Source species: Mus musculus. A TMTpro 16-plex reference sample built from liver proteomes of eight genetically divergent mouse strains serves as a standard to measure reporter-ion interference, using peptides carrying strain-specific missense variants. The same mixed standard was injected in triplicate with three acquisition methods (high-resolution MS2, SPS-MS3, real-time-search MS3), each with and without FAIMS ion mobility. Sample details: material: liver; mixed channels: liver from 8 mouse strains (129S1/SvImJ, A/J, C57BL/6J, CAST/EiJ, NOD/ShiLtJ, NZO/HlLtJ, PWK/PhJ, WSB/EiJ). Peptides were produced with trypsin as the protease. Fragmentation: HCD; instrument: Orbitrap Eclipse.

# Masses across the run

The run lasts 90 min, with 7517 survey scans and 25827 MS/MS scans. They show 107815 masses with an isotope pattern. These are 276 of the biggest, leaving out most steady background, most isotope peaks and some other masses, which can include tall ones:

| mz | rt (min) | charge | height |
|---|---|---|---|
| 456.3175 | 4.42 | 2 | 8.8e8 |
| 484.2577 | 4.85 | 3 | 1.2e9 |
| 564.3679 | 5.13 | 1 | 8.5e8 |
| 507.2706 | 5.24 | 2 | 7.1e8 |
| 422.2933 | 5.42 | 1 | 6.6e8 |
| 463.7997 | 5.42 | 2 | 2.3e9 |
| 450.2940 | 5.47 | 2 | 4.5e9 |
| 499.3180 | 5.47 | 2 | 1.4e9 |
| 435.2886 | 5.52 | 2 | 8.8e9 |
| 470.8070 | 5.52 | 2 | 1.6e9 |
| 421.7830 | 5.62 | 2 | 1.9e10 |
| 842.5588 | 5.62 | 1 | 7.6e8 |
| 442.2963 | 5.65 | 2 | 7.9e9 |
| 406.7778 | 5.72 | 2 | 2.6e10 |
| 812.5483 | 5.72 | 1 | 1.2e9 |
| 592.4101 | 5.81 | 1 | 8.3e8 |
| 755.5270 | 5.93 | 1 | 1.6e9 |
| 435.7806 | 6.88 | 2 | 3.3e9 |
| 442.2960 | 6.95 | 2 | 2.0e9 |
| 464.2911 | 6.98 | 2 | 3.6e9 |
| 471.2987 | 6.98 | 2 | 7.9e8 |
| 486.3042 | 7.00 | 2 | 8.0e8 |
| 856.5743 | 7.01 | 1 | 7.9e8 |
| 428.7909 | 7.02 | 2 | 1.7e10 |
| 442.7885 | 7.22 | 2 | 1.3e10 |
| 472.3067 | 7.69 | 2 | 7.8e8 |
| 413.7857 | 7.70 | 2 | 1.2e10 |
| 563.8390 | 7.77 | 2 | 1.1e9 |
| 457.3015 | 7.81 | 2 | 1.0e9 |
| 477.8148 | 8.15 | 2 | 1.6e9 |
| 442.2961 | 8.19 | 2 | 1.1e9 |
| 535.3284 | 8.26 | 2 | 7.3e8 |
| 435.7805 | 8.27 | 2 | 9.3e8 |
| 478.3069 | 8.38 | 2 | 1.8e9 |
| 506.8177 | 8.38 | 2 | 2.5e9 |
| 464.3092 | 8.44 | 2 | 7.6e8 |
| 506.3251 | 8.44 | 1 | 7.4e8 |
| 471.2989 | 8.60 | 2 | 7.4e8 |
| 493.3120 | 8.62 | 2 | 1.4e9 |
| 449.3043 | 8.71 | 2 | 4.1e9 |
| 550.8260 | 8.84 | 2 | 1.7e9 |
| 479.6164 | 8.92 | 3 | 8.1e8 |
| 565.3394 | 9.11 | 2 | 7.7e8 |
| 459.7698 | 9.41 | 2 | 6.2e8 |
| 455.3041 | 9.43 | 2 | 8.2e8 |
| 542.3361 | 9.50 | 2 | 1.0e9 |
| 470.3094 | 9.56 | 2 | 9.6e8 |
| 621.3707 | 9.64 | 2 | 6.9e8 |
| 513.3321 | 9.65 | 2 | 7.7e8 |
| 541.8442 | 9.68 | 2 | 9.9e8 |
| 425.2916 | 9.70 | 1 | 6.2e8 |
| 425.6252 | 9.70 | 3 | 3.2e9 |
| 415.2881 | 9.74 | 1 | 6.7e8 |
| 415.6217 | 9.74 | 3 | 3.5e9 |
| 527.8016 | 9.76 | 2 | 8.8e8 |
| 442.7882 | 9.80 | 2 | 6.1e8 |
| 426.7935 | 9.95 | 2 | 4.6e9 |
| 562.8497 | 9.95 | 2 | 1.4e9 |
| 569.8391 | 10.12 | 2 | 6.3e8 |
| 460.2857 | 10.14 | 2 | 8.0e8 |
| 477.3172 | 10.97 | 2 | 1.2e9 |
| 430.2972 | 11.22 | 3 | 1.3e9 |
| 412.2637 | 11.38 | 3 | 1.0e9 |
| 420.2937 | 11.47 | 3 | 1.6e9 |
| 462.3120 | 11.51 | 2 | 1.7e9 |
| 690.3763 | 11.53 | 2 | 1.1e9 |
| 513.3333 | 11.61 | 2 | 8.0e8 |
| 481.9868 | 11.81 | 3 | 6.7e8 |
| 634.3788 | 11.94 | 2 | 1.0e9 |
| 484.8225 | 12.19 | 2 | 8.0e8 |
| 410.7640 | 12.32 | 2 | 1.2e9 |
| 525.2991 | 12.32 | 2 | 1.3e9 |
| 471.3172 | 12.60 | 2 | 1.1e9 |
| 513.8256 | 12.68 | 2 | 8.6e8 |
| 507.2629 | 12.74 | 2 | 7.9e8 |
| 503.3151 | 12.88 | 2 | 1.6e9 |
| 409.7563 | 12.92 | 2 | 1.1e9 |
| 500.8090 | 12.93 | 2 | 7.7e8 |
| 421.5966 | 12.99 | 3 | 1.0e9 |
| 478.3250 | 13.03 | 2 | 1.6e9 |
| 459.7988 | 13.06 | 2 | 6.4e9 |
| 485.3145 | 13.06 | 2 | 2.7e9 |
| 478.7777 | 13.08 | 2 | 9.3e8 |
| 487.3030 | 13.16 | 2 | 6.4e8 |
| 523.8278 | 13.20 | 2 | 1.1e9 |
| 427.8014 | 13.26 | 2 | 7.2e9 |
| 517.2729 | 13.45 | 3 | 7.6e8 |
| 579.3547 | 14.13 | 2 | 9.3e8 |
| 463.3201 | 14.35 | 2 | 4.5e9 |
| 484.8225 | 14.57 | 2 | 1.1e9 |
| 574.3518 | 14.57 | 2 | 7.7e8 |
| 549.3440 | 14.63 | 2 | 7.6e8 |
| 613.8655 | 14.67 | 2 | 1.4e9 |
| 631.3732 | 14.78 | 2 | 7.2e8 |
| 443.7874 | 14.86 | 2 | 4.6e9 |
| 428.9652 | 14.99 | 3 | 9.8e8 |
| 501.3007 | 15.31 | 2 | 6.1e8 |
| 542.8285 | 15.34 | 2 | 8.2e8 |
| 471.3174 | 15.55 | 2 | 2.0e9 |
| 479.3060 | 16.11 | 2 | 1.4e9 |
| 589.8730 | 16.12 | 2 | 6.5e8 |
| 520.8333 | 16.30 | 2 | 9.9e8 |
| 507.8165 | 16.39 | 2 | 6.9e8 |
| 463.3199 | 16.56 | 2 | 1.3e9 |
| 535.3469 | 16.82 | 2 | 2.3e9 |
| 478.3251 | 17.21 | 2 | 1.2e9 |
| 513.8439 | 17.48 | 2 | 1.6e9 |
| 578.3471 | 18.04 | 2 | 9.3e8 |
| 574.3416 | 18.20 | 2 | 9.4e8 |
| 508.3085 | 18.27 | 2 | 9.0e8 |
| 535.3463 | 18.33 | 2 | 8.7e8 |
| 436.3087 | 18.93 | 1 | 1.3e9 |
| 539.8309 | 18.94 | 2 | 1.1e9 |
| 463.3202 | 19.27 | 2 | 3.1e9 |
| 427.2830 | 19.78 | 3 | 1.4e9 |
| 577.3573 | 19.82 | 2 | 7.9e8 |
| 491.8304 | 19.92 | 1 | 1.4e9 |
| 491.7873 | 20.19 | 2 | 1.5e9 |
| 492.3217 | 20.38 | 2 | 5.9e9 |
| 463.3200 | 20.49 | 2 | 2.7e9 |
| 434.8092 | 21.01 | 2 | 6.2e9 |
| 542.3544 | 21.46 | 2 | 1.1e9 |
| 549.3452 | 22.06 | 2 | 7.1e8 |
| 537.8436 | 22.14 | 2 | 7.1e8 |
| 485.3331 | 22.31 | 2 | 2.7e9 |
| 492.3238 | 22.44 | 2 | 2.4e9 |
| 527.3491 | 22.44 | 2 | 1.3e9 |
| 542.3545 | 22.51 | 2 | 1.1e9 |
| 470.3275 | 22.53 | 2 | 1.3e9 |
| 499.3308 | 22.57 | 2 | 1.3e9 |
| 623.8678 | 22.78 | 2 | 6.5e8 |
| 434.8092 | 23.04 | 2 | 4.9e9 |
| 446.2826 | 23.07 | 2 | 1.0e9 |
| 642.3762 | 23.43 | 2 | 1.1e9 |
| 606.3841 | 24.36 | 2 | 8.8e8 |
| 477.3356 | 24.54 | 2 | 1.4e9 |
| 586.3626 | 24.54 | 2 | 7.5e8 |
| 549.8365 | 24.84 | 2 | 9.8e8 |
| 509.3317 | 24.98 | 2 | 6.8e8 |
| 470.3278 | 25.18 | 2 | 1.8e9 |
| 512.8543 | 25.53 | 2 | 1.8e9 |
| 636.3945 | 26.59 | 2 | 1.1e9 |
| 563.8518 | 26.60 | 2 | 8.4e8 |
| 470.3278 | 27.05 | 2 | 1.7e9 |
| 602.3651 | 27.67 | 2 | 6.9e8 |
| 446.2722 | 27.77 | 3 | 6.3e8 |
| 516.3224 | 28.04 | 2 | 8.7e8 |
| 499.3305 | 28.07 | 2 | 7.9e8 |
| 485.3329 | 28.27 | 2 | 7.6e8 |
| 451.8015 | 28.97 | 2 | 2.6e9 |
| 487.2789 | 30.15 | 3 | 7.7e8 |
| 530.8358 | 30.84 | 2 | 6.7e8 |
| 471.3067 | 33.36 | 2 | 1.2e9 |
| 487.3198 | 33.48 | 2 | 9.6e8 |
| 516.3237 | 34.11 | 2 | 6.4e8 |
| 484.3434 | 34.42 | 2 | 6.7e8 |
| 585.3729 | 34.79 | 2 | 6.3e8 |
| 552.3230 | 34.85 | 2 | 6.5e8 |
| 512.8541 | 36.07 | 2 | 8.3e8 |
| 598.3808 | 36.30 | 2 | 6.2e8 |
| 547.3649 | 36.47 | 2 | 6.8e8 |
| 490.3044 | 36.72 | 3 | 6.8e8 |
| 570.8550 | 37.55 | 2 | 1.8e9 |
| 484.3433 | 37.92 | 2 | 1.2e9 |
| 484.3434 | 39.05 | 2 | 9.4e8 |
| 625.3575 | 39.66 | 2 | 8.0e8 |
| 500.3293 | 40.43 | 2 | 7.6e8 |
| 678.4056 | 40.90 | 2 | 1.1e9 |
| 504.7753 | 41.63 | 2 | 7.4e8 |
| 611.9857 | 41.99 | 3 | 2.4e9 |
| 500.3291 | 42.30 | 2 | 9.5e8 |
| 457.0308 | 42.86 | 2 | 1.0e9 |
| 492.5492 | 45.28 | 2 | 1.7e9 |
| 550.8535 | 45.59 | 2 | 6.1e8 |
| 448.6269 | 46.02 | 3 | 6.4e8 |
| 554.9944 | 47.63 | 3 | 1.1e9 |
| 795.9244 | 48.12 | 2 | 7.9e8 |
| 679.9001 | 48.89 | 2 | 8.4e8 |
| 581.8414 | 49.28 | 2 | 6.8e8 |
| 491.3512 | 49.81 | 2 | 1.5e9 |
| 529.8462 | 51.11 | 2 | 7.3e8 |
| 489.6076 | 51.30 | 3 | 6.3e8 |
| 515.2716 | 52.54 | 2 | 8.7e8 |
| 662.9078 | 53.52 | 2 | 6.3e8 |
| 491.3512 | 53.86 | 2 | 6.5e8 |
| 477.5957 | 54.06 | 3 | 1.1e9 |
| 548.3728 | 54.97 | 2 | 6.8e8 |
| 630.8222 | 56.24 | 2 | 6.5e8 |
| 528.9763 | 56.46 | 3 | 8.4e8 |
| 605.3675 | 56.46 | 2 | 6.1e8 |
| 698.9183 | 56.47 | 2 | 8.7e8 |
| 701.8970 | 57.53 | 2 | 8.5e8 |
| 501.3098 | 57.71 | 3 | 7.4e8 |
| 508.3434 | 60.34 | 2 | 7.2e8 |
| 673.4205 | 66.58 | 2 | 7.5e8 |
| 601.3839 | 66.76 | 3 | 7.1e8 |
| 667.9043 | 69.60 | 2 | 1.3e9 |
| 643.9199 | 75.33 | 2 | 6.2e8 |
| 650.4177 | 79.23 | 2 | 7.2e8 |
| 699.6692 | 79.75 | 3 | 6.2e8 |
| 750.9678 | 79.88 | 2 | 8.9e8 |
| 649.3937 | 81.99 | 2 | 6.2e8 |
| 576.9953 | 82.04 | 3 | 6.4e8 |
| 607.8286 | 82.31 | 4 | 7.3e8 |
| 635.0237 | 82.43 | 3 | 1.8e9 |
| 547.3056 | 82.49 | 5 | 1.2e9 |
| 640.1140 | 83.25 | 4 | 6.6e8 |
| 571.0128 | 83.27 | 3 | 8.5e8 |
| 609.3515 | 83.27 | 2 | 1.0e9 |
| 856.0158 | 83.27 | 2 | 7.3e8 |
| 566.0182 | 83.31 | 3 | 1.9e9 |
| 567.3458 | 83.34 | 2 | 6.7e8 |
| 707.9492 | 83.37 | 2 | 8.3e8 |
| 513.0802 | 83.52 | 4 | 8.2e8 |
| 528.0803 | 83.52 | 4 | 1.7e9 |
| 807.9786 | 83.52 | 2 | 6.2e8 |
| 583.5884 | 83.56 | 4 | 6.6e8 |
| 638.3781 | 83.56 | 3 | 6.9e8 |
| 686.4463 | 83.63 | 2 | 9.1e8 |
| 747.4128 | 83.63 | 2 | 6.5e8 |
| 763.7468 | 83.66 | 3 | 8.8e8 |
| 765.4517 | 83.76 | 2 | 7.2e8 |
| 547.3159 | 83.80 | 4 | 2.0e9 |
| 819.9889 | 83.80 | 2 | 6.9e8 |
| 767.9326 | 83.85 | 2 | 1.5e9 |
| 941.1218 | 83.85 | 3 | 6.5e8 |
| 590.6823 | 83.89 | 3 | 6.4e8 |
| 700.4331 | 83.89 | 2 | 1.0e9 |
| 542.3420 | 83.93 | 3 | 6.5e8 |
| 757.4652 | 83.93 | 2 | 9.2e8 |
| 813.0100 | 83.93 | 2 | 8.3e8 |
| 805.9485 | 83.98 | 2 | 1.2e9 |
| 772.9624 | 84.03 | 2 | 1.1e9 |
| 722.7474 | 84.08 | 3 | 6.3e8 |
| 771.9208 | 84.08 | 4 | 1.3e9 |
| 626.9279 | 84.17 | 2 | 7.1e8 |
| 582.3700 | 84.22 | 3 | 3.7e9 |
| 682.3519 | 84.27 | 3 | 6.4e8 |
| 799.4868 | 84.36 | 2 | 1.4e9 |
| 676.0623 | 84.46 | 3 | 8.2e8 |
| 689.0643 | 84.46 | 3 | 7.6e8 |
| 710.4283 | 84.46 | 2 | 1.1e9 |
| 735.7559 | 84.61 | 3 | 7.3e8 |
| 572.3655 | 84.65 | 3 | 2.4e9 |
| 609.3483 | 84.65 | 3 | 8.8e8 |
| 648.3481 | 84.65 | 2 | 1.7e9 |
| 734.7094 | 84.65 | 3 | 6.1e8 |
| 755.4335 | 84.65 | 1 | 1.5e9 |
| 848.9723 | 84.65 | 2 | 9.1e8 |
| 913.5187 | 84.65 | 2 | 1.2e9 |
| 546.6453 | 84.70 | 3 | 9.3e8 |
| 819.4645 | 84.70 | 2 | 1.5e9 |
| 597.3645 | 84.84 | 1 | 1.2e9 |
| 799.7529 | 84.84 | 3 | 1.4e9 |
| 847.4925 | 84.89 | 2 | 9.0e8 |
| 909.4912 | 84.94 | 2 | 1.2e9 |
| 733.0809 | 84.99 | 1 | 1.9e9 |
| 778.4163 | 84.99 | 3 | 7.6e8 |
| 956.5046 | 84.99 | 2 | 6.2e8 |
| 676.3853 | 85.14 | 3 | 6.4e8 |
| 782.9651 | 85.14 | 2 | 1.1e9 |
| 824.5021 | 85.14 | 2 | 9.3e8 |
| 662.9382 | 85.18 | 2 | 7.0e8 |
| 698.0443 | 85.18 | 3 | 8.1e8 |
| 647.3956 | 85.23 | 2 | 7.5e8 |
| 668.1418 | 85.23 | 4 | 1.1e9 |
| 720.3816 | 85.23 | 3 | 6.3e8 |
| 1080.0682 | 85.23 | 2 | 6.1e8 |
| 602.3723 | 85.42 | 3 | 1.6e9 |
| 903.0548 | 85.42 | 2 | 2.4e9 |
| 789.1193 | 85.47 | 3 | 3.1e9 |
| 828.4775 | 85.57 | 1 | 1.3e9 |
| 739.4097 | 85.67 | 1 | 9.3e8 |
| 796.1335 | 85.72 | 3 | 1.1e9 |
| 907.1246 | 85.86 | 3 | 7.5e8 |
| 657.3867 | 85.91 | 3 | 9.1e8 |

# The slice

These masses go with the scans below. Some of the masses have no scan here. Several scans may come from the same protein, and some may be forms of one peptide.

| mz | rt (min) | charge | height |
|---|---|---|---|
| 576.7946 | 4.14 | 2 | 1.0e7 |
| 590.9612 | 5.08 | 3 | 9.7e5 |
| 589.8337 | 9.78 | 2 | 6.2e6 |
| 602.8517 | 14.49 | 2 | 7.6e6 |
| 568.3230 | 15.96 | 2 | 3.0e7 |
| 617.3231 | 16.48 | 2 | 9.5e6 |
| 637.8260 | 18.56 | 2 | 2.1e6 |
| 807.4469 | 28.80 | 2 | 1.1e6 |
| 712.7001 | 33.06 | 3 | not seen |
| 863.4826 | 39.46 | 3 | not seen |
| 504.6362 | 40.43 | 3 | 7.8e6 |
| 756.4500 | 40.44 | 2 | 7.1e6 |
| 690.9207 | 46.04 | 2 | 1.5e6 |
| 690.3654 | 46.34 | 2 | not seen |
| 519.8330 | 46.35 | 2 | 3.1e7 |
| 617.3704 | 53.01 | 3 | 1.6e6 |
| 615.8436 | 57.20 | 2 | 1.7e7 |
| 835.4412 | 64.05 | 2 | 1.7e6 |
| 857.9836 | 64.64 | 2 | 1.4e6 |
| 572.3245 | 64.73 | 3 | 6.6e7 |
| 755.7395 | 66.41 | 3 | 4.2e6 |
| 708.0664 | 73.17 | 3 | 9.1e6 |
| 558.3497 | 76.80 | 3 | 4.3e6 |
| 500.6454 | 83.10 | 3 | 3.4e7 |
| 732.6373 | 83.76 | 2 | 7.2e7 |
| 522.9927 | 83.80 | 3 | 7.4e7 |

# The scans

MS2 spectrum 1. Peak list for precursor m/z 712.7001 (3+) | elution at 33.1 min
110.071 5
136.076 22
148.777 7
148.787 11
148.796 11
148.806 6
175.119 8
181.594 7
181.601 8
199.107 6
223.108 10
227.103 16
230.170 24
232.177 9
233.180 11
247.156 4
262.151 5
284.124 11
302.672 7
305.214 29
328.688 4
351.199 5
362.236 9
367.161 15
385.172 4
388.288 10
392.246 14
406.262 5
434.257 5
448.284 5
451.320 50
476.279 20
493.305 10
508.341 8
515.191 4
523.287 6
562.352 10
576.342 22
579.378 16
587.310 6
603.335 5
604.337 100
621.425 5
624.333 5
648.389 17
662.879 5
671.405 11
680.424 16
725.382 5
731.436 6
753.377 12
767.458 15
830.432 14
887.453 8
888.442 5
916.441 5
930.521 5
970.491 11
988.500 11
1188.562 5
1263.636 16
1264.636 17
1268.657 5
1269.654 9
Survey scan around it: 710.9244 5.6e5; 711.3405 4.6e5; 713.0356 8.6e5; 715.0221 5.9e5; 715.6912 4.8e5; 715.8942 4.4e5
Possible identities:
1. (tmtpro)-GNQPEGTMSYSTQK(tmtpro), probability 0.99
Protein: E3 ubiquitin-protein ligase DTX3L (Dtx3l, Q3UIR3)
What each peak is: 604.337 b3 | 451.320 y1 | 305.214 tag ion | 576.342 a3 | 136.076 Imm-Y | 476.279 b2 | 227.103 internal PE | 680.424 y3 | 579.378 y2 | 767.458 y4 | 830.432 b5 | 284.124 internal PEG | 970.491 b7-H2O | 988.500 b7 | 562.352 y2-NH3 | 362.236 b1 | 887.453 b6 | 587.310 b3-NH3 | 199.107 internal PE-CO | 930.521 y5 | 448.284 a2 | 1188.562 b9-H2O | 385.172 internal PEGT

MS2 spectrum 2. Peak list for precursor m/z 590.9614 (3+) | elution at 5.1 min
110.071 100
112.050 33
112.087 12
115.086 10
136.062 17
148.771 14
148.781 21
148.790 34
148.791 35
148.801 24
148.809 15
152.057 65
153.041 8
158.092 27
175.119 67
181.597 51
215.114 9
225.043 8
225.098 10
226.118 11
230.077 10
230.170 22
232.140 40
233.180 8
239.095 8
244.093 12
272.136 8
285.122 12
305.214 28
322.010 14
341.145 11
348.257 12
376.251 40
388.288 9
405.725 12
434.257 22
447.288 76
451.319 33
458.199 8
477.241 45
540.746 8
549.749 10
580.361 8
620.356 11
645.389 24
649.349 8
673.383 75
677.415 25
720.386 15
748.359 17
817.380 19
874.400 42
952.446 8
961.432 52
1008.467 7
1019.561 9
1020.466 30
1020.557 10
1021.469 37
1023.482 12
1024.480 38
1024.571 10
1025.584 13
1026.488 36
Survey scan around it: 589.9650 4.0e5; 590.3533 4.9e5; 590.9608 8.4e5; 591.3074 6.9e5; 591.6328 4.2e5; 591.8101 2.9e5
Possible identities:
1. (tmtpro)-AAPEHSGPQDTSGGR, probability 0.99
Protein: RNA polymerase II subunit A C-terminal domain phosphatase (Ctdp1, Q7TSG2)
What each peak is: 110.071 Imm-H | 447.288 b2 | 673.383 b4 | 175.119 y1 | 961.432 y10 | 477.241 y5 | 874.400 y9 | 376.251 b1 | 232.140 y2 | 305.214 tag ion | 158.092 y1-NH3 | 645.389 a4 | 817.380 y8 | 244.093 internal QD | 348.257 a1 | 405.725 b5 2+ | 112.087 Imm-R-NH3 | 226.118 internal PQ | 341.145 internal PQD | 549.749 y11 2+ | 225.098 internal HS | 215.114 y2-NH3 | 272.136 y3-NH3 | 540.746 y11-H2O 2+

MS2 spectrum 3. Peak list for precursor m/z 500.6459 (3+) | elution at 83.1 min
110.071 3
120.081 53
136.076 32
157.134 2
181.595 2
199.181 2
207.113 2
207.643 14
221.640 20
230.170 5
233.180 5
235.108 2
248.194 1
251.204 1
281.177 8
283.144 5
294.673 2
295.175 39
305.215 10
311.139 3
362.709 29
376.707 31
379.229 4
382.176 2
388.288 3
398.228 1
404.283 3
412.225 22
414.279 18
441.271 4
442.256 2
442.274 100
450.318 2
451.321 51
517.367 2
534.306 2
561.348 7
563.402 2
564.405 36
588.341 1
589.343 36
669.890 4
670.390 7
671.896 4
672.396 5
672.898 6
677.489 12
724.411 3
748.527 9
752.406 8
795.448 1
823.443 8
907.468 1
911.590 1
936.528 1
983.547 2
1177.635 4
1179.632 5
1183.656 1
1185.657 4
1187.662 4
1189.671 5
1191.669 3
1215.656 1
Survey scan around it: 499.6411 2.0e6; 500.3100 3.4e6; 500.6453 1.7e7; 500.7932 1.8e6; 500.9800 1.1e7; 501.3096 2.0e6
Possible identities:
1. (tmtpro)-HFYALLK(tmtpro), probability 0.99
Protein: 2-oxoadipate dehydrogenase complex component E1 (Dhtkd1, A2ATU0)
What each peak is: 442.274 b1 | 120.081 Imm-F | 451.321 y1 | 295.175 b2 2+ | 589.343 b2 | 564.405 y2 | 136.076 Imm-Y | 376.707 b3 2+ | 412.225 b4 2+ | 221.640 b1 2+ | 414.279 a1 | 677.489 y3 | 305.215 tag ion | 748.527 y4 | 823.443 b4 | 752.406 b3 | 561.348 a2 | 283.144 internal FY-CO | 311.139 internal FY | 110.071 Imm-H | 724.411 a3 | 235.108 internal YA | 207.113 internal YA-CO | 382.176 internal FYA | 936.528 b5 | 795.448 a4 | 911.590 y5

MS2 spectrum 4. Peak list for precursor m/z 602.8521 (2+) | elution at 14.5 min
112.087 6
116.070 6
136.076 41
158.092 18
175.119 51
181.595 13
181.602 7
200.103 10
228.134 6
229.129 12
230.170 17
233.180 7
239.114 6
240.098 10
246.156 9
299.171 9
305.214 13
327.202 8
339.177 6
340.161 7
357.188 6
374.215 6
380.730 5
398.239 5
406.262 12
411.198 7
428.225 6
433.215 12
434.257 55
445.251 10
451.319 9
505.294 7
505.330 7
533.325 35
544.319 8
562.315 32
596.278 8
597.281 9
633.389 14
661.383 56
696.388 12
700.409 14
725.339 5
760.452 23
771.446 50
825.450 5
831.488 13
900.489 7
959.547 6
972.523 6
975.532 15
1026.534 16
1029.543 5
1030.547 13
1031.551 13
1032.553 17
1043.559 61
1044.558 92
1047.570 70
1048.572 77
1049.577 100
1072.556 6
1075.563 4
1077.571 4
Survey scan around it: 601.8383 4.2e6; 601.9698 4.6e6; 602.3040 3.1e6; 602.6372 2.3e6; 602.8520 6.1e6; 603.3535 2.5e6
Possible identities:
1. (tmtpro)-EAGVVAQAR, probability 0.99
Protein: NAD-capped RNA hydrolase NUDT12 (Nudt12, Q9DCN1)
What each peak is: 661.383 b4 | 434.257 b1 | 175.119 y1 | 771.446 y8 | 562.315 b3 | 760.452 b5 | 158.092 y1-NH3 | 633.389 a4 | 700.409 y7 | 831.488 b6 | 305.214 tag ion | 406.262 a1 | 229.129 y2-NH3 | 445.251 y4 | 299.171 internal VAQ | 246.156 y2 | 544.319 y5 | 327.202 internal AGVV | 505.294 b2 | 357.188 y3-NH3 | 228.134 internal AGV | 428.225 y4-NH3 | 374.215 y3 | 112.087 Imm-R-NH3 | 959.547 b7 | 398.239 internal VVAQ

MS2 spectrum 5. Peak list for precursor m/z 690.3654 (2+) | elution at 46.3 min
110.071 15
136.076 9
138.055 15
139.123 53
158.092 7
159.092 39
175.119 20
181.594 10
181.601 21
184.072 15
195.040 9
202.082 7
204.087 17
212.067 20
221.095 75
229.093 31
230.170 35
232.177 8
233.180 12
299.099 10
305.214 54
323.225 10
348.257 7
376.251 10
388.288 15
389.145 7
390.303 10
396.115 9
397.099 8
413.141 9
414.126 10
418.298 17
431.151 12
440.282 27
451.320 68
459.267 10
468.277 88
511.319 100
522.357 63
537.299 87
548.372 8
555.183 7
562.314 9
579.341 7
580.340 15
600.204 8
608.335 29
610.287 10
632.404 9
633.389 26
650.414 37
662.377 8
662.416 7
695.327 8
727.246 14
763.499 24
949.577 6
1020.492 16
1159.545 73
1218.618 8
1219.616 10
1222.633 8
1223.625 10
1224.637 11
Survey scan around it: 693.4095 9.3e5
Possible identities:
1. NNSDWLQAK(tmtpro), probability 0.99
Protein: NAD-capped RNA hydrolase NUDT12 (Nudt12, Q9DCN1)
What each peak is: 451.320 y1 | 522.357 y2 | 305.214 tag ion | 159.092 Imm-W | 650.414 y3 | 229.093 b2 | 633.389 y3-NH3 | 763.499 y4 | 212.067 b2-NH3 | 431.151 b4 | 299.099 b3-NH3 | 414.126 b4-NH3 | 632.404 y3-H2O | 413.141 b4-H2O | 600.204 b5-NH3 | 389.145 internal SDW | 949.577 y5

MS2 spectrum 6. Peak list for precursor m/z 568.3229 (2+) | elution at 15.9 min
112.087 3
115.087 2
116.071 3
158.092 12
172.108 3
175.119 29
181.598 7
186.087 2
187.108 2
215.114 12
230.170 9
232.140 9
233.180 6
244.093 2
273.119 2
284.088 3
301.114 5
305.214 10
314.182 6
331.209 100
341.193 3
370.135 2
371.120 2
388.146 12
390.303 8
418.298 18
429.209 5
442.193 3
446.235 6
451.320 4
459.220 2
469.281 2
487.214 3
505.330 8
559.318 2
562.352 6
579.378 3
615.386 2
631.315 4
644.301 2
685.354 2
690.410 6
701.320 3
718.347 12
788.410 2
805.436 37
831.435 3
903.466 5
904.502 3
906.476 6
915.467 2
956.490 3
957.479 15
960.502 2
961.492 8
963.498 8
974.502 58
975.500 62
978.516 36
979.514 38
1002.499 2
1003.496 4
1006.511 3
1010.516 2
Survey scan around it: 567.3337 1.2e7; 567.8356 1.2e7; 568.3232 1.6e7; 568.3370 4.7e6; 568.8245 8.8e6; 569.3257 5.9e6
Possible identities:
1. (tmtpro)-LSGQDVGR, probability 0.99
Protein: 2-oxoadipate dehydrogenase complex component E1 (Dhtkd1, A2ATU0)
What each peak is: 331.209 y3 | 805.436 b5 | 175.119 y1 | 418.298 b1 | 388.146 internal SGQD | 718.347 y7 | 215.114 y2-NH3 | 158.092 y1-NH3 | 305.214 tag ion | 232.140 y2 | 390.303 a1 | 505.330 b2 | 314.182 y3-NH3 | 446.235 y4 | 690.410 b4 | 562.352 b3 | 301.114 internal GQD | 429.209 y4-NH3 | 631.315 y6 | 112.087 Imm-R-NH3 | 701.320 y7-NH3 | 904.502 b6 | 244.093 internal QD | 273.119 internal SGQ | 788.410 b5-NH3 | 559.318 parent-H2O 2+ | 186.087 internal GQ

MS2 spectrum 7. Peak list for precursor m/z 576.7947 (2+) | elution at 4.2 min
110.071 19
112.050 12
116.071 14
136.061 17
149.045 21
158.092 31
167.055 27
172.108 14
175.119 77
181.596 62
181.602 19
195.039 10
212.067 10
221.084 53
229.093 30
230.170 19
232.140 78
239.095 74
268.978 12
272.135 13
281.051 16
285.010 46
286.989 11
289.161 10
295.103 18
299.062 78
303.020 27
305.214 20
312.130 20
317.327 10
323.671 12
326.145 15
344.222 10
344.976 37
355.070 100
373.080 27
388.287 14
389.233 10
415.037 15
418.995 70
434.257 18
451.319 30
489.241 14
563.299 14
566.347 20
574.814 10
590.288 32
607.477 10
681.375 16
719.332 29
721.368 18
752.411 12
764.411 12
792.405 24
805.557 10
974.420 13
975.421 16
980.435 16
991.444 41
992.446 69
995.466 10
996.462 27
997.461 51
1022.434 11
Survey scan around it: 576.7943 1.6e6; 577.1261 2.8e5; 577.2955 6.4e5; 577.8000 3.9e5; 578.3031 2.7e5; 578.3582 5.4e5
Possible identities:
1. (tmtpro)-EETGAEGR, probability 0.99
Protein: Acetyl-coenzyme A synthetase, cytoplasmic (Acss2, Q9QXG4)
What each peak is: 232.140 y2 | 175.119 y1 | 590.288 y6 | 158.092 y1-NH3 | 719.332 y7 | 792.405 b5 | 305.214 tag ion | 721.368 b4 | 434.257 b1 | 489.241 y5 | 563.299 b2 | 764.411 a5

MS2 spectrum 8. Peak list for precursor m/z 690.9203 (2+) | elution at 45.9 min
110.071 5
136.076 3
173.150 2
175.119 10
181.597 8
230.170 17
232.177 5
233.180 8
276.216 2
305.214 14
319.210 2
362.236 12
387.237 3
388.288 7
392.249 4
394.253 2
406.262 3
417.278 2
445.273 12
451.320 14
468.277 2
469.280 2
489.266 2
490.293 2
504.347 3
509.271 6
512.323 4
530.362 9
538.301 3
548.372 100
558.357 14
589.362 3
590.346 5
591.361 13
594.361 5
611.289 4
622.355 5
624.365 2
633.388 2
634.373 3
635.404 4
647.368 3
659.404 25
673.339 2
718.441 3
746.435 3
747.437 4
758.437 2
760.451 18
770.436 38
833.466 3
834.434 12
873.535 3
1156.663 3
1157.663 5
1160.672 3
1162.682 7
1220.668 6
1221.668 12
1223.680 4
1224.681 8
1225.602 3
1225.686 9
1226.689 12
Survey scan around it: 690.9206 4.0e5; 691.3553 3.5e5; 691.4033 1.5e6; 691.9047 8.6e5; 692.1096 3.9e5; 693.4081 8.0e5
Possible identities:
1. (tmtpro)-SLGVGDPK(tmtpro), probability 0.50
2. another sequence or form, probability 0.50
Protein: Exocyst complex component 3-like 2 (Exoc3l2, D3YUP5), if the peptide is right
What each peak is: 548.372 y2 | 305.214 tag ion | 451.320 y1 | 530.362 y2-H2O | 392.249 b1 | 833.466 b6 | 718.441 b5
Further peaks fit a co-eluting peptide: (tmtpro)-GM(ox)LPDPK(tmtpro), charge 2, m/z 691.40; its peaks: 509.271 b2 | 622.355 b3 | 760.451 y4 | 834.434 b5 | 873.535 y5

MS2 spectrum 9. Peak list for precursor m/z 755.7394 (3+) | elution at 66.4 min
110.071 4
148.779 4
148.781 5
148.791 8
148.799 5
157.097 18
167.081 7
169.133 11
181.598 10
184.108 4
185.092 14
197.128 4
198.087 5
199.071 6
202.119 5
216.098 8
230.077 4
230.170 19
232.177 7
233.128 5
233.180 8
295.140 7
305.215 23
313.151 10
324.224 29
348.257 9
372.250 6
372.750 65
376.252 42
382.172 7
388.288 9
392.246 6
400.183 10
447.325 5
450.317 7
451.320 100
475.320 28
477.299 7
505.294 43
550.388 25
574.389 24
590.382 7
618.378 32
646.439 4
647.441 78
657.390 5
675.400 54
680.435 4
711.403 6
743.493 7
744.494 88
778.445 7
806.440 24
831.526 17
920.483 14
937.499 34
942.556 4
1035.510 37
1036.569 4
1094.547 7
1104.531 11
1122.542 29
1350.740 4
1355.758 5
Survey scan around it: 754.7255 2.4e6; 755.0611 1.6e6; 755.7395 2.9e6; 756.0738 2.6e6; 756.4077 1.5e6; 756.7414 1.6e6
Possible identities:
1. (tmtpro)-AELGMNDSPSQSPPVK(tmtpro), probability 0.99
Protein: Acetyl-coenzyme A synthetase, cytoplasmic (Acss2, Q9QXG4)
What each peak is: 451.320 y1 | 744.494 y4 | 647.441 y3 | 372.750 y4 2+ | 675.400 b4 | 505.294 b2 | 376.252 b1 | 1035.510 b7 | 618.378 b3 | 324.224 y3 2+ | 1122.542 b8 | 550.388 y2 | 806.440 b5 | 305.215 tag ion | 157.097 internal SP-CO | 831.526 y5 | 185.092 internal SP | 920.483 b6 | 169.133 internal PV-CO | 1104.531 b8-H2O | 313.151 internal PSQ | 400.183 internal SPSQ | 348.257 a1 | 216.098 internal SQ | 1094.547 a8 | 477.299 a2 | 778.445 a5 | 590.382 a3 | 167.081 internal SP-H2O | 295.140 internal PSQ-H2O | 198.087 internal SQ-H2O | 657.390 b4-H2O | 197.128 internal PV | 942.556 y6-NH3 | 230.077 internal ND
Further peaks fit a co-eluting peptide: (tmtpro)-AVVPEMEK(tmtpro), charge 2, m/z 755.94; its peaks: 475.320 b2 | 574.389 b3 | 711.403 y3 | 937.499 y5 | 1036.569 y6

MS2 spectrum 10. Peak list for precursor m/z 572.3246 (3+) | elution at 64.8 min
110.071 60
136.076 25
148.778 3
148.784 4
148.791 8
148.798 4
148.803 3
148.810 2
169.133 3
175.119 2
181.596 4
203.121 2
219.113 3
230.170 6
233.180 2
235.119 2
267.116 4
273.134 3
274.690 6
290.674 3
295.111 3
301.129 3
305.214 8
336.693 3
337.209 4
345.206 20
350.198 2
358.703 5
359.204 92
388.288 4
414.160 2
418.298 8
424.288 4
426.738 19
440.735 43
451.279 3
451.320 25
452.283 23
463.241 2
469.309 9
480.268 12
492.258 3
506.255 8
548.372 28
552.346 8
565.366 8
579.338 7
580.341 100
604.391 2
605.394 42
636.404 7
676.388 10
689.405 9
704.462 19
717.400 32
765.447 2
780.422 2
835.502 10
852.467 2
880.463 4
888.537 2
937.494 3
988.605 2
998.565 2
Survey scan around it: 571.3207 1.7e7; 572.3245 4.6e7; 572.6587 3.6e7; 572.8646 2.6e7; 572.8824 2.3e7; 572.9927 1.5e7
Possible identities:
1. (tmtpro)-FQHYMVGPK(tmtpro), probability 0.99
Protein: Indolethylamine N-methyltransferase (Inmt, P40936)
What each peak is: 580.341 b2 | 359.204 b3 2+ | 110.071 Imm-H | 440.735 b4 2+ | 605.394 y3 | 717.400 b3 | 548.372 y2 | 136.076 Imm-Y | 451.320 y1 | 452.283 b1 | 704.462 y4 | 835.502 y5 | 689.405 a3 | 552.346 a2 | 305.214 tag ion | 506.255 b5 2+ | 274.690 y2 2+ | 424.288 a1 | 267.116 internal YM-CO | 880.463 b4 | 295.111 internal YM | 301.129 internal HY | 273.134 internal HY-CO | 852.467 a4 | 350.198 b3-H2O 2+ | 998.565 y6

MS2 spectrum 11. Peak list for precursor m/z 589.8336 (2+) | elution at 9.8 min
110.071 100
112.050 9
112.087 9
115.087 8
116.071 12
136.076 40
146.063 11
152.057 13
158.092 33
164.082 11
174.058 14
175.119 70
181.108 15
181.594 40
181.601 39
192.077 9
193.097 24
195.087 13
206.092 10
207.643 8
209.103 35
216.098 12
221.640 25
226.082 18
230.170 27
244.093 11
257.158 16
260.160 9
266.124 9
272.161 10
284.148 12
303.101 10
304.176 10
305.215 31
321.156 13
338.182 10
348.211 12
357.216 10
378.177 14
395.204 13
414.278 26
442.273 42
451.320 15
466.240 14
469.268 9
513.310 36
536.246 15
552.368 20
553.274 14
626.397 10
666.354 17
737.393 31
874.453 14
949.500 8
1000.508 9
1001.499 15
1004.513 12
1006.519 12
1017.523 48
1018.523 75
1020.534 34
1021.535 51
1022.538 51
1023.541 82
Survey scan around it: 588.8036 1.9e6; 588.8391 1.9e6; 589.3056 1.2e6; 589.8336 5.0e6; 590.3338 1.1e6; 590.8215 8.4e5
Possible identities:
1. (tmtpro)-HALSAGYR, probability 0.99
Protein: Aldo-keto reductase family 1 member A1 (Akr1a1, Q9JII6)
What each peak is: 110.071 Imm-H | 175.119 y1 | 442.273 b1 | 136.076 Imm-Y | 513.310 b2 | 158.092 y1-NH3 | 737.393 y7 | 305.215 tag ion | 414.278 a1 | 666.354 y6 | 536.246 y5-NH3 | 466.240 y4 | 553.274 y5 | 378.177 y3-NH3 | 321.156 y2-NH3 | 395.204 y3 | 216.098 internal SAG | 348.211 b4-H2O 2+ | 272.161 internal ALS | 338.182 y2 | 626.397 b3 | 357.216 b4 2+ | 112.087 Imm-R-NH3

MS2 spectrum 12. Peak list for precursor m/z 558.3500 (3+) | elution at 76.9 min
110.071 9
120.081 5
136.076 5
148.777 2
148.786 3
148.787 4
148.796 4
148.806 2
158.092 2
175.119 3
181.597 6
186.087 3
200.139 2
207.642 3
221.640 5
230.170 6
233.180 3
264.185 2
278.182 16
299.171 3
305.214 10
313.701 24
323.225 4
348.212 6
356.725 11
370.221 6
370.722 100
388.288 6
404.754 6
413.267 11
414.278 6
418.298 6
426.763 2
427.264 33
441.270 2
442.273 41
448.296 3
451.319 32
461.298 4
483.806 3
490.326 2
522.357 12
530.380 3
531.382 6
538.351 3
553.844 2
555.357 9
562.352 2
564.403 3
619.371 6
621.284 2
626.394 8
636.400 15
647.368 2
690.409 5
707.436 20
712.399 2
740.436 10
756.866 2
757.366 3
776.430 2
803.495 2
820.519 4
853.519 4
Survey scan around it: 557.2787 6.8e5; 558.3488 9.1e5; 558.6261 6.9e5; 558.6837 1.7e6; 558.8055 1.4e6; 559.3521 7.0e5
Possible identities:
1. (tmtpro)-HIANLLANAK(tmtpro), probability 0.99
Protein: NAD-capped RNA hydrolase NUDT12 (Nudt12, Q9DCN1)
What each peak is: 370.722 b4 2+ | 442.273 b1 | 427.264 b5 2+ | 451.319 y1 | 313.701 b3 2+ | 707.436 y4 | 278.182 b2 2+ | 636.400 y3 | 522.357 y2 | 305.214 tag ion | 740.436 b4 | 555.357 b2 | 110.071 Imm-H | 626.394 b3 | 619.371 y3-NH3 | 414.278 a1 | 221.640 b1 2+ | 690.409 y4-NH3 | 820.519 y5 | 853.519 b5 | 186.087 internal AN | 483.806 b6 2+ | 299.171 internal IAN | 158.092 internal AN-CO | 803.495 y5-NH3

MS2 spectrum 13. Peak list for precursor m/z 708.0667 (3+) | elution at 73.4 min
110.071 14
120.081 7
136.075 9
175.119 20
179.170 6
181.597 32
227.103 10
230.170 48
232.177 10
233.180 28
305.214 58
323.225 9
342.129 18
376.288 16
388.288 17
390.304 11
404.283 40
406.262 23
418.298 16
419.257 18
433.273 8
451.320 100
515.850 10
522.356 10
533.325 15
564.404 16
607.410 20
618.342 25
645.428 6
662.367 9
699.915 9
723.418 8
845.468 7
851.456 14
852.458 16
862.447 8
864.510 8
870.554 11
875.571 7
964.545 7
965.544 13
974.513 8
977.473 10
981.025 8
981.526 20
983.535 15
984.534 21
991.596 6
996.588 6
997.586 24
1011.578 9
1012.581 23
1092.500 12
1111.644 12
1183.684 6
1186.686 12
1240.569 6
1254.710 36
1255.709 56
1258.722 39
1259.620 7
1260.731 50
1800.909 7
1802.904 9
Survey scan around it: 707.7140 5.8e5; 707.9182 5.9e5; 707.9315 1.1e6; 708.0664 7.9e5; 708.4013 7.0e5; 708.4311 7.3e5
Possible identities:
1. (tmtpro)-LDEAEDDFK(tmtpro)K(tmtpro), probability 0.99
Protein: DnaJ homolog subfamily C member 3 (Dnajc3, Q91YW3)
What each peak is: 451.320 y1 | 305.214 tag ion | 418.298 b1 | 533.325 b2 | 1092.500 b7 | 390.304 a1 | 515.850 y3 2+ | 977.473 b6 | 662.367 b3 | 862.447 b5 | 120.081 Imm-F

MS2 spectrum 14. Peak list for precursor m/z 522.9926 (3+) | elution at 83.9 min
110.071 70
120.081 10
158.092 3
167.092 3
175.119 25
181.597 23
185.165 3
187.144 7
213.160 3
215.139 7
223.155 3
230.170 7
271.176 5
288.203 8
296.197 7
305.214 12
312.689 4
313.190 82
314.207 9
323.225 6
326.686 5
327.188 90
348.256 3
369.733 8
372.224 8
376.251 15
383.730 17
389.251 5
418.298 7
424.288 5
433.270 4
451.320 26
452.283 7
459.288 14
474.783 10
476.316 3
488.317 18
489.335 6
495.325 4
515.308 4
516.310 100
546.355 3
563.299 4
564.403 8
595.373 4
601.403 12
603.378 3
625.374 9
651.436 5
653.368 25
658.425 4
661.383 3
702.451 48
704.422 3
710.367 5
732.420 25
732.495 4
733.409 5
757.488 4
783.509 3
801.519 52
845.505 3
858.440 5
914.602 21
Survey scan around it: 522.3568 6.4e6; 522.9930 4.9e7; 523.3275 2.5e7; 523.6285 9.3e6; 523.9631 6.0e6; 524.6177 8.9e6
Possible identities:
1. (tmtpro)-PGGHLVTLVTLR, probability 0.99
Protein: Indolethylamine N-methyltransferase (Inmt, P40936)
What each peak is: 516.310 b3 | 327.188 b4 2+ | 110.071 Imm-H | 801.519 y7 | 702.451 y6 | 653.368 b4 | 175.119 y1 | 914.602 y8 | 488.317 y4 | 383.730 b5 2+ | 459.288 b2 | 305.214 tag ion | 601.403 y5 | 474.783 b7-H2O 2+ | 625.374 a4 | 314.207 internal LVT | 288.203 y2 | 372.224 y3-NH3 | 215.139 internal TL | 296.197 internal LVT-H2O | 187.144 internal TL-CO | 271.176 y2-NH3 | 389.251 y3 | 783.509 y7-H2O | 185.165 internal LV-CO | 213.160 internal LV | 158.092 y1-NH3

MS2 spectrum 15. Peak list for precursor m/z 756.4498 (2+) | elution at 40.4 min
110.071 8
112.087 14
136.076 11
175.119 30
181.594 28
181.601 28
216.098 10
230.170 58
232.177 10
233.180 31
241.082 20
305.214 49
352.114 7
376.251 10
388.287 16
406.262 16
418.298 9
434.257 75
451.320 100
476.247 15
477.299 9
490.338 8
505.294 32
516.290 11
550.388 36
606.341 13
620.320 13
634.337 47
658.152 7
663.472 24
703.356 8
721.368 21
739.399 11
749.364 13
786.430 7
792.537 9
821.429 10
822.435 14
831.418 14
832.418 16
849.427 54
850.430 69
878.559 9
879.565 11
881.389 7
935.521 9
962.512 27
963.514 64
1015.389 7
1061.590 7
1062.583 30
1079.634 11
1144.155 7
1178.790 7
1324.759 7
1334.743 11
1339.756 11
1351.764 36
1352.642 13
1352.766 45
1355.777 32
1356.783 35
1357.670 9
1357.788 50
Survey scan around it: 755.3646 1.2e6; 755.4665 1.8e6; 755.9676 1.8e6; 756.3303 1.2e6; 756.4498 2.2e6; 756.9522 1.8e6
Possible identities:
1. (tmtpro)-EAESQLVK(tmtpro), probability 0.99
Protein: DnaJ homolog subfamily C member 3 (Dnajc3, Q91YW3)
What each peak is: 451.320 y1 | 434.257 b1 | 849.427 b5 | 305.214 tag ion | 634.337 b3 | 550.388 y2 | 505.294 b2 | 962.512 b6 | 663.472 y3 | 721.368 b4 | 406.262 a1 | 831.418 b5-H2O | 606.341 a3 | 821.429 a5 | 477.299 a2 | 878.559 y5 | 703.356 b4-H2O

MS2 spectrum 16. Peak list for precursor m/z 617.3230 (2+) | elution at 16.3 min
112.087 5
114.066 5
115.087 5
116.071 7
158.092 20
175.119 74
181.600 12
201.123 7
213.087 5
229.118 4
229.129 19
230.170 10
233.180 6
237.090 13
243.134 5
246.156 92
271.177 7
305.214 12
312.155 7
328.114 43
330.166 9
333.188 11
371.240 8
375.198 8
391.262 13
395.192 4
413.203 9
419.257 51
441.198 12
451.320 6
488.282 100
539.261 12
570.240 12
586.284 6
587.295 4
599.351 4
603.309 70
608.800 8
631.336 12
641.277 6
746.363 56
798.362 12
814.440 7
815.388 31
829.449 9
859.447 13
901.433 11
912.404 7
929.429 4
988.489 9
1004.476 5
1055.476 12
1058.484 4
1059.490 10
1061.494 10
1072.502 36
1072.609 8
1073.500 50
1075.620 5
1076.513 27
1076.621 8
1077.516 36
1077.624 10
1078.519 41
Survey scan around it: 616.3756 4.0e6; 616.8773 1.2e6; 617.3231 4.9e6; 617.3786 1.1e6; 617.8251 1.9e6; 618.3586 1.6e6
Possible identities:
1. (tmtpro)-NPDDLEAR, probability 0.99
Protein: Hydroxyacid-oxoacid transhydrogenase, mitochondrial (Adhfe1, Q8R0N6)
What each peak is: 488.282 y4 | 246.156 y2 | 175.119 y1 | 603.309 y5 | 746.363 b4 | 419.257 b1 | 328.114 internal PDD | 815.388 y7 | 158.092 y1-NH3 | 229.129 y2-NH3 | 391.262 a1 | 859.447 b5 | 631.336 b3 | 798.362 y7-NH3 | 570.240 internal PDDLE | 441.198 internal PDDL | 305.214 tag ion | 988.489 b6 | 375.198 y3 | 201.123 internal DL-CO | 586.284 y5-NH3 | 641.277 internal PDDLEA | 213.087 internal PD | 243.134 internal LE | 112.087 Imm-R-NH3 | 229.118 internal DL

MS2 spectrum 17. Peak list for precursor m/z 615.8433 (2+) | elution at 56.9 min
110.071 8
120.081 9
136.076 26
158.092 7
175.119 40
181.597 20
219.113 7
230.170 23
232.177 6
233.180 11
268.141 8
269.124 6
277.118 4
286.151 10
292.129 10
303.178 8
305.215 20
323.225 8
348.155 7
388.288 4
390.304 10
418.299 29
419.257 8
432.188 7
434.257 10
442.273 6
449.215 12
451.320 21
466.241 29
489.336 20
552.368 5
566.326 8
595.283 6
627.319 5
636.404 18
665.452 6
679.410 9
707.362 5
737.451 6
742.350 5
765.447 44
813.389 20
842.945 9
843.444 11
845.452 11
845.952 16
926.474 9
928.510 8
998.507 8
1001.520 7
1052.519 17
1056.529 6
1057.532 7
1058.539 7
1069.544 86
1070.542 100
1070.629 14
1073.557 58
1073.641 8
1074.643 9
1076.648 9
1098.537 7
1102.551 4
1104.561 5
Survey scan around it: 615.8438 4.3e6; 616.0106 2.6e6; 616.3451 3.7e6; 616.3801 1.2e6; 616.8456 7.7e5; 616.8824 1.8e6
Possible identities:
1. (tmtpro)-LAFEYQR, probability 0.99
Protein: 2-oxoadipate dehydrogenase complex component E1 (Dhtkd1, A2ATU0)
What each peak is: 765.447 b4 | 175.119 y1 | 466.241 y3 | 418.299 b1 | 136.076 Imm-Y | 489.336 b2 | 813.389 y6 | 305.215 tag ion | 636.404 b3 | 449.215 y3-NH3 | 286.151 y2-NH3 | 390.304 a1 | 120.081 Imm-F | 928.510 b5 | 303.178 y2 | 158.092 y1-NH3 | 348.155 internal AFE | 595.283 y4 | 737.451 a4 | 742.350 y5

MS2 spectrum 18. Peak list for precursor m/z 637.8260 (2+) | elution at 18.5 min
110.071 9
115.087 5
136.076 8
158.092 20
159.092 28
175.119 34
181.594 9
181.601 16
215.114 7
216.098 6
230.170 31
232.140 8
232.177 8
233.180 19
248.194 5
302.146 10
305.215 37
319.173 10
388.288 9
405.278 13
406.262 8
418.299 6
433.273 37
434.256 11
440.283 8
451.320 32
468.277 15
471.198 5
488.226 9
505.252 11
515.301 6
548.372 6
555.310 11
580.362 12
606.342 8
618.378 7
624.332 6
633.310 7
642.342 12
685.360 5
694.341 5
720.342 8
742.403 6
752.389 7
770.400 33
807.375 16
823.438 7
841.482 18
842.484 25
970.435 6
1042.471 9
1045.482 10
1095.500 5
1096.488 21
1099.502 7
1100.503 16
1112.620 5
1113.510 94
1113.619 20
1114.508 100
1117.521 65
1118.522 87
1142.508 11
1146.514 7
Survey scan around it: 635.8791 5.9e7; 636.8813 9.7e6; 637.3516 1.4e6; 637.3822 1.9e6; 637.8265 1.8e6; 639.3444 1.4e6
Possible identities:
1. (tmtpro)-YSSQWSGR, probability 0.99
Protein: 3-oxo-5-alpha-steroid 4-dehydrogenase 1 (Srd5a1, Q68FF9)
What each peak is: 305.215 tag ion | 175.119 y1 | 770.400 b4 | 159.092 Imm-W | 158.092 y1-NH3 | 807.375 y7 | 468.277 b1 | 642.342 b3 | 555.310 b2 | 505.252 y4 | 302.146 y3-NH3 | 319.173 y3 | 488.226 y4-NH3 | 136.076 Imm-Y | 232.140 y2 | 720.342 y6 | 440.283 a1 | 633.310 y5 | 752.389 b4-H2O | 215.114 y2-NH3 | 742.403 a4 | 624.332 b3-H2O

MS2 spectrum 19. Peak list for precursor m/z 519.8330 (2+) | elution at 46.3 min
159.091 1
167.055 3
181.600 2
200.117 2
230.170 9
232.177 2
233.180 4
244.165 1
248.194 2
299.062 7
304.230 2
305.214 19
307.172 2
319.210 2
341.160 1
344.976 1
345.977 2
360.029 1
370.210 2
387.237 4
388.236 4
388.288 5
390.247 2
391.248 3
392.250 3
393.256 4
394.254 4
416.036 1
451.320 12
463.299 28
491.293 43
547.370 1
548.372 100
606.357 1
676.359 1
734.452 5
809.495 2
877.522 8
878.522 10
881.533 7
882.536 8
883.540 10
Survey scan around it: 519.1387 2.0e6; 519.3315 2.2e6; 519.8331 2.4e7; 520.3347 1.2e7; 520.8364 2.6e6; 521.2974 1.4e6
Possible identities: no confident match

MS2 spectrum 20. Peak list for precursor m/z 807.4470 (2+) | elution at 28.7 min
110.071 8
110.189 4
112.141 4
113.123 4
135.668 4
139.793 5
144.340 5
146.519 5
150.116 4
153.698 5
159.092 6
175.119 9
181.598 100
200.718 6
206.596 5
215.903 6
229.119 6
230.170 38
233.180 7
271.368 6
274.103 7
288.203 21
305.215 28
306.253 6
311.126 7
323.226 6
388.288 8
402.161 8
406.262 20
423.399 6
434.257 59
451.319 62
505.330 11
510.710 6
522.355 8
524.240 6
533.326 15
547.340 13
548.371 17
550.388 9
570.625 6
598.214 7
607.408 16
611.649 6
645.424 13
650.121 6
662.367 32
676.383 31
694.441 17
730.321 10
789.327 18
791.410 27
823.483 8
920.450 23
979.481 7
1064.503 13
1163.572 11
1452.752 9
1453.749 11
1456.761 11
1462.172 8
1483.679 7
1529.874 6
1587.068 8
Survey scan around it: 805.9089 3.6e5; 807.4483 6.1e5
Possible identities:
1. (tmtpro)-EVEEESGVK(tmtpro), probability 0.99
Protein: NAD-capped RNA hydrolase NUDT12 (Nudt12, Q9DCN1)
What each peak is: 451.319 y1 | 434.257 b1 | 662.367 b3 | 305.215 tag ion | 791.410 b4 | 920.450 b5 | 406.262 a1 | 694.441 y4 | 607.408 y3 | 533.326 b2 | 1064.503 b7 | 1163.572 b8 | 505.330 a2 | 550.388 y2 | 823.483 y5 | 274.103 internal ESG

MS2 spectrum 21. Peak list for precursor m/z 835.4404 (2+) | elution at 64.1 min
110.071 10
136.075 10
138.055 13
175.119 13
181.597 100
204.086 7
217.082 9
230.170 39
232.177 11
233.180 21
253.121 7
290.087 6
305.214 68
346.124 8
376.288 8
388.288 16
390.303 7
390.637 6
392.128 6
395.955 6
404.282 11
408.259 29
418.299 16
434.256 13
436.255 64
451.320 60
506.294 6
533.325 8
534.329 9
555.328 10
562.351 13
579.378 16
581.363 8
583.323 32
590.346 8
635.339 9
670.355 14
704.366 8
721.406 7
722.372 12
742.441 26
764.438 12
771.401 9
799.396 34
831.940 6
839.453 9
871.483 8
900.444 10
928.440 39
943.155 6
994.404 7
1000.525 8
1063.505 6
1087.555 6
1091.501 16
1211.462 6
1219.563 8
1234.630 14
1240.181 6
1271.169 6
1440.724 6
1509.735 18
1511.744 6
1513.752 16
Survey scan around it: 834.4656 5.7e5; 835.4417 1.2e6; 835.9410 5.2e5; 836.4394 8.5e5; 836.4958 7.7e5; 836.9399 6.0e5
Possible identities:
1. (tmtpro)-MFSEEYQK(tmtpro), probability 0.99
Protein: Beta-glucuronidase (Gusb, P12265)
What each peak is: 305.214 tag ion | 436.255 b1 | 451.320 y1 | 928.440 b5 | 799.396 b4 | 583.323 b2 | 408.259 a1 | 742.441 y3 | 579.378 y2 | 1091.501 b6 | 670.355 b3 | 1234.630 y7 | 562.351 y2-NH3 | 900.444 a5 | 555.328 a2 | 136.075 Imm-Y | 771.401 a4 | 217.082 internal SE | 1219.563 b7 | 1000.525 y5 | 346.124 internal SEE | 871.483 y4 | 1063.505 a6 | 1087.555 y6

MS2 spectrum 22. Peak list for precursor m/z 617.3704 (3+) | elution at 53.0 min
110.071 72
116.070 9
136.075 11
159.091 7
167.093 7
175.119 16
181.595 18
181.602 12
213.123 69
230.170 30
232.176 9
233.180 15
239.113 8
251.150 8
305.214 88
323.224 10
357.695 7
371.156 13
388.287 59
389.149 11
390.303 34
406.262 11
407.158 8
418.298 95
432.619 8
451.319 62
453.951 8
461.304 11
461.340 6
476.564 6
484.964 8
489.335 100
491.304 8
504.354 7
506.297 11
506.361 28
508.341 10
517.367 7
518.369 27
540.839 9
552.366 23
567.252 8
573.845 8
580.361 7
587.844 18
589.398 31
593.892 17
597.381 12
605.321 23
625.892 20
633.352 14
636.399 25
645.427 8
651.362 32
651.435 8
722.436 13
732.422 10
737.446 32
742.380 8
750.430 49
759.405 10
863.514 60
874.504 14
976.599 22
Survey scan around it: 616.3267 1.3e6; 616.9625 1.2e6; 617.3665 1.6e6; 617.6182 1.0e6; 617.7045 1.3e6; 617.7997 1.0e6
Possible identities:
1. (tmtpro)-TASSVLLHTGQK(tmtpro), probability 0.99
Protein: Aldo-keto reductase family 1 member A1 (Akr1a1, Q9JII6)
What each peak is: 305.214 tag ion | 110.071 Imm-H | 451.319 y1 | 863.514 b6 | 750.430 b5 | 737.446 y4 | 651.362 b4 | 636.399 y3 | 976.599 b7 | 633.352 b4-H2O | 874.504 y5 | 722.436 a5 | 406.262 b1 | 732.422 b5-H2O

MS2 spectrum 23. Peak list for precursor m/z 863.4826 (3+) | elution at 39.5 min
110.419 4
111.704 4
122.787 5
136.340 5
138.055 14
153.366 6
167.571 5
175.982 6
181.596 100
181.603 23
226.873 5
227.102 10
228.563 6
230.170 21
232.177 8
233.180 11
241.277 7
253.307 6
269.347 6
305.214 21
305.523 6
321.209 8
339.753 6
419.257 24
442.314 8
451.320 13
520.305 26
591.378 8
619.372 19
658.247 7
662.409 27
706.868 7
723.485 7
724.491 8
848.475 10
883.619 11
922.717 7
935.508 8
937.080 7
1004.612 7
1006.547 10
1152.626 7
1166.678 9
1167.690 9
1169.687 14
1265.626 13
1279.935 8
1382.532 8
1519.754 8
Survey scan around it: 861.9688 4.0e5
Possible identities:
1. (tmtpro)-NTVTQSASGDPEVDK(tmtpro)K(tmtpro), probability 0.99
Protein: Eukaryotic translation initiation factor 2A (Eif2a, Q8BJW6)
What each peak is: 662.409 y6 2+ | 520.305 b2 | 419.257 b1 | 305.214 tag ion | 619.372 b3 | 1265.626 b10 | 451.320 y1 | 883.619 y2 | 848.475 b5 | 1006.547 b7 | 591.378 a3 | 442.314 y2 2+ | 935.508 b6

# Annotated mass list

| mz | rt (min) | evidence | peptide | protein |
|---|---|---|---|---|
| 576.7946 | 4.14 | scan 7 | (tmtpro)-EETGAEGR | Acss2 |
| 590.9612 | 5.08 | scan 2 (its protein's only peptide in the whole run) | (tmtpro)-AAPEHSGPQDTSGGR | Ctdp1 (rests on one peptide) |
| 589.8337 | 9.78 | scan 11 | (tmtpro)-HALSAGYR | Akr1a1 |
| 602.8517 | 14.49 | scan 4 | (tmtpro)-EAGVVAQAR | Nudt12 |
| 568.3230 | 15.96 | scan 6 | (tmtpro)-LSGQDVGR | Dhtkd1 |
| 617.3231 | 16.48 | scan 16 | (tmtpro)-NPDDLEAR | Adhfe1 |
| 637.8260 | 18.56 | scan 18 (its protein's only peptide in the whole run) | (tmtpro)-YSSQWSGR | Srd5a1 (rests on one peptide) |
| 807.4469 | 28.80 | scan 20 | (tmtpro)-EVEEESGVK(tmtpro) | Nudt12 |
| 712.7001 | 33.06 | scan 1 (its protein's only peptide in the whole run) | (tmtpro)-GNQPEGTMSYSTQK(tmtpro) | Dtx3l (rests on one peptide) |
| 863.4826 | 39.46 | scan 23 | (tmtpro)-NTVTQSASGDPEVDK(tmtpro)K(tmtpro) | Eif2a |
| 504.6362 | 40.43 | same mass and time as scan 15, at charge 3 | (tmtpro)-EAESQLVK(tmtpro) | Dnajc3 |
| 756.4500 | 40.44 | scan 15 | (tmtpro)-EAESQLVK(tmtpro) | Dnajc3 |
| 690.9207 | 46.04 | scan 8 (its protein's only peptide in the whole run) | (tmtpro)-SLGVGDPK(tmtpro) (uncertain) | Exoc3l2, if the peptide is right (rests on one peptide) |
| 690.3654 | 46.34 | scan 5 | NNSDWLQAK(tmtpro) | Nudt12 |
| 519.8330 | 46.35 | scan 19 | unknown | - |
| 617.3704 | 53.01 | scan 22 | (tmtpro)-TASSVLLHTGQK(tmtpro) | Akr1a1 |
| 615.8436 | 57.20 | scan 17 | (tmtpro)-LAFEYQR | Dhtkd1 |
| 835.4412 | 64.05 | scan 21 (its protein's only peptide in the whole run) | (tmtpro)-MFSEEYQK(tmtpro) | Gusb (rests on one peptide) |
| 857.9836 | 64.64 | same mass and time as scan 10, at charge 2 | (tmtpro)-FQHYMVGPK(tmtpro) | Inmt |
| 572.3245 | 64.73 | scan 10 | (tmtpro)-FQHYMVGPK(tmtpro) | Inmt |
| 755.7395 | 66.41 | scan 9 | (tmtpro)-AELGMNDSPSQSPPVK(tmtpro) | Acss2 |
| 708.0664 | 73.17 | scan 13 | (tmtpro)-LDEAEDDFK(tmtpro)K(tmtpro) | Dnajc3 |
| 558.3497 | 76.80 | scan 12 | (tmtpro)-HIANLLANAK(tmtpro) | Nudt12 |
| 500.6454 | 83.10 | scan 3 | (tmtpro)-HFYALLK(tmtpro) | Dhtkd1 |
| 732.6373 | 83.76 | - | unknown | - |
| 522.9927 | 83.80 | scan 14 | (tmtpro)-PGGHLVTLVTLR | Inmt |

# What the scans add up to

- Scans 3, 6 and 17: 3 peptides of 2-oxoadipate dehydrogenase complex component E1 (Dhtkd1, A2ATU0). These scans cover residues 412-418, 592-599 and 813-819 of its 921 residues.
- Scans 4, 5, 12 and 20: 4 peptides of NAD-capped RNA hydrolase NUDT12 (Nudt12, Q9DCN1). These scans cover residues 93-102, 134-142, 264-272 and 370-378 of its 462 residues.
- Scans 7 and 9: 2 peptides of Acetyl-coenzyme A synthetase, cytoplasmic (Acss2, Q9QXG4). These scans cover residues 18-25 and 256-271 of its 701 residues.
- Scans 10 and 14: 2 peptides of Indolethylamine N-methyltransferase (Inmt, P40936). These scans cover residues 190-210 of its 264 residues.
- Scans 11 and 22: 2 peptides of Aldo-keto reductase family 1 member A1 (Akr1a1, Q9JII6). These scans cover residues 2-13 and 35-42 of its 325 residues.
- Scans 13 and 15: 2 peptides of DnaJ homolog subfamily C member 3 (Dnajc3, Q91YW3). These scans cover residues 121-130 and 143-150 of its 504 residues.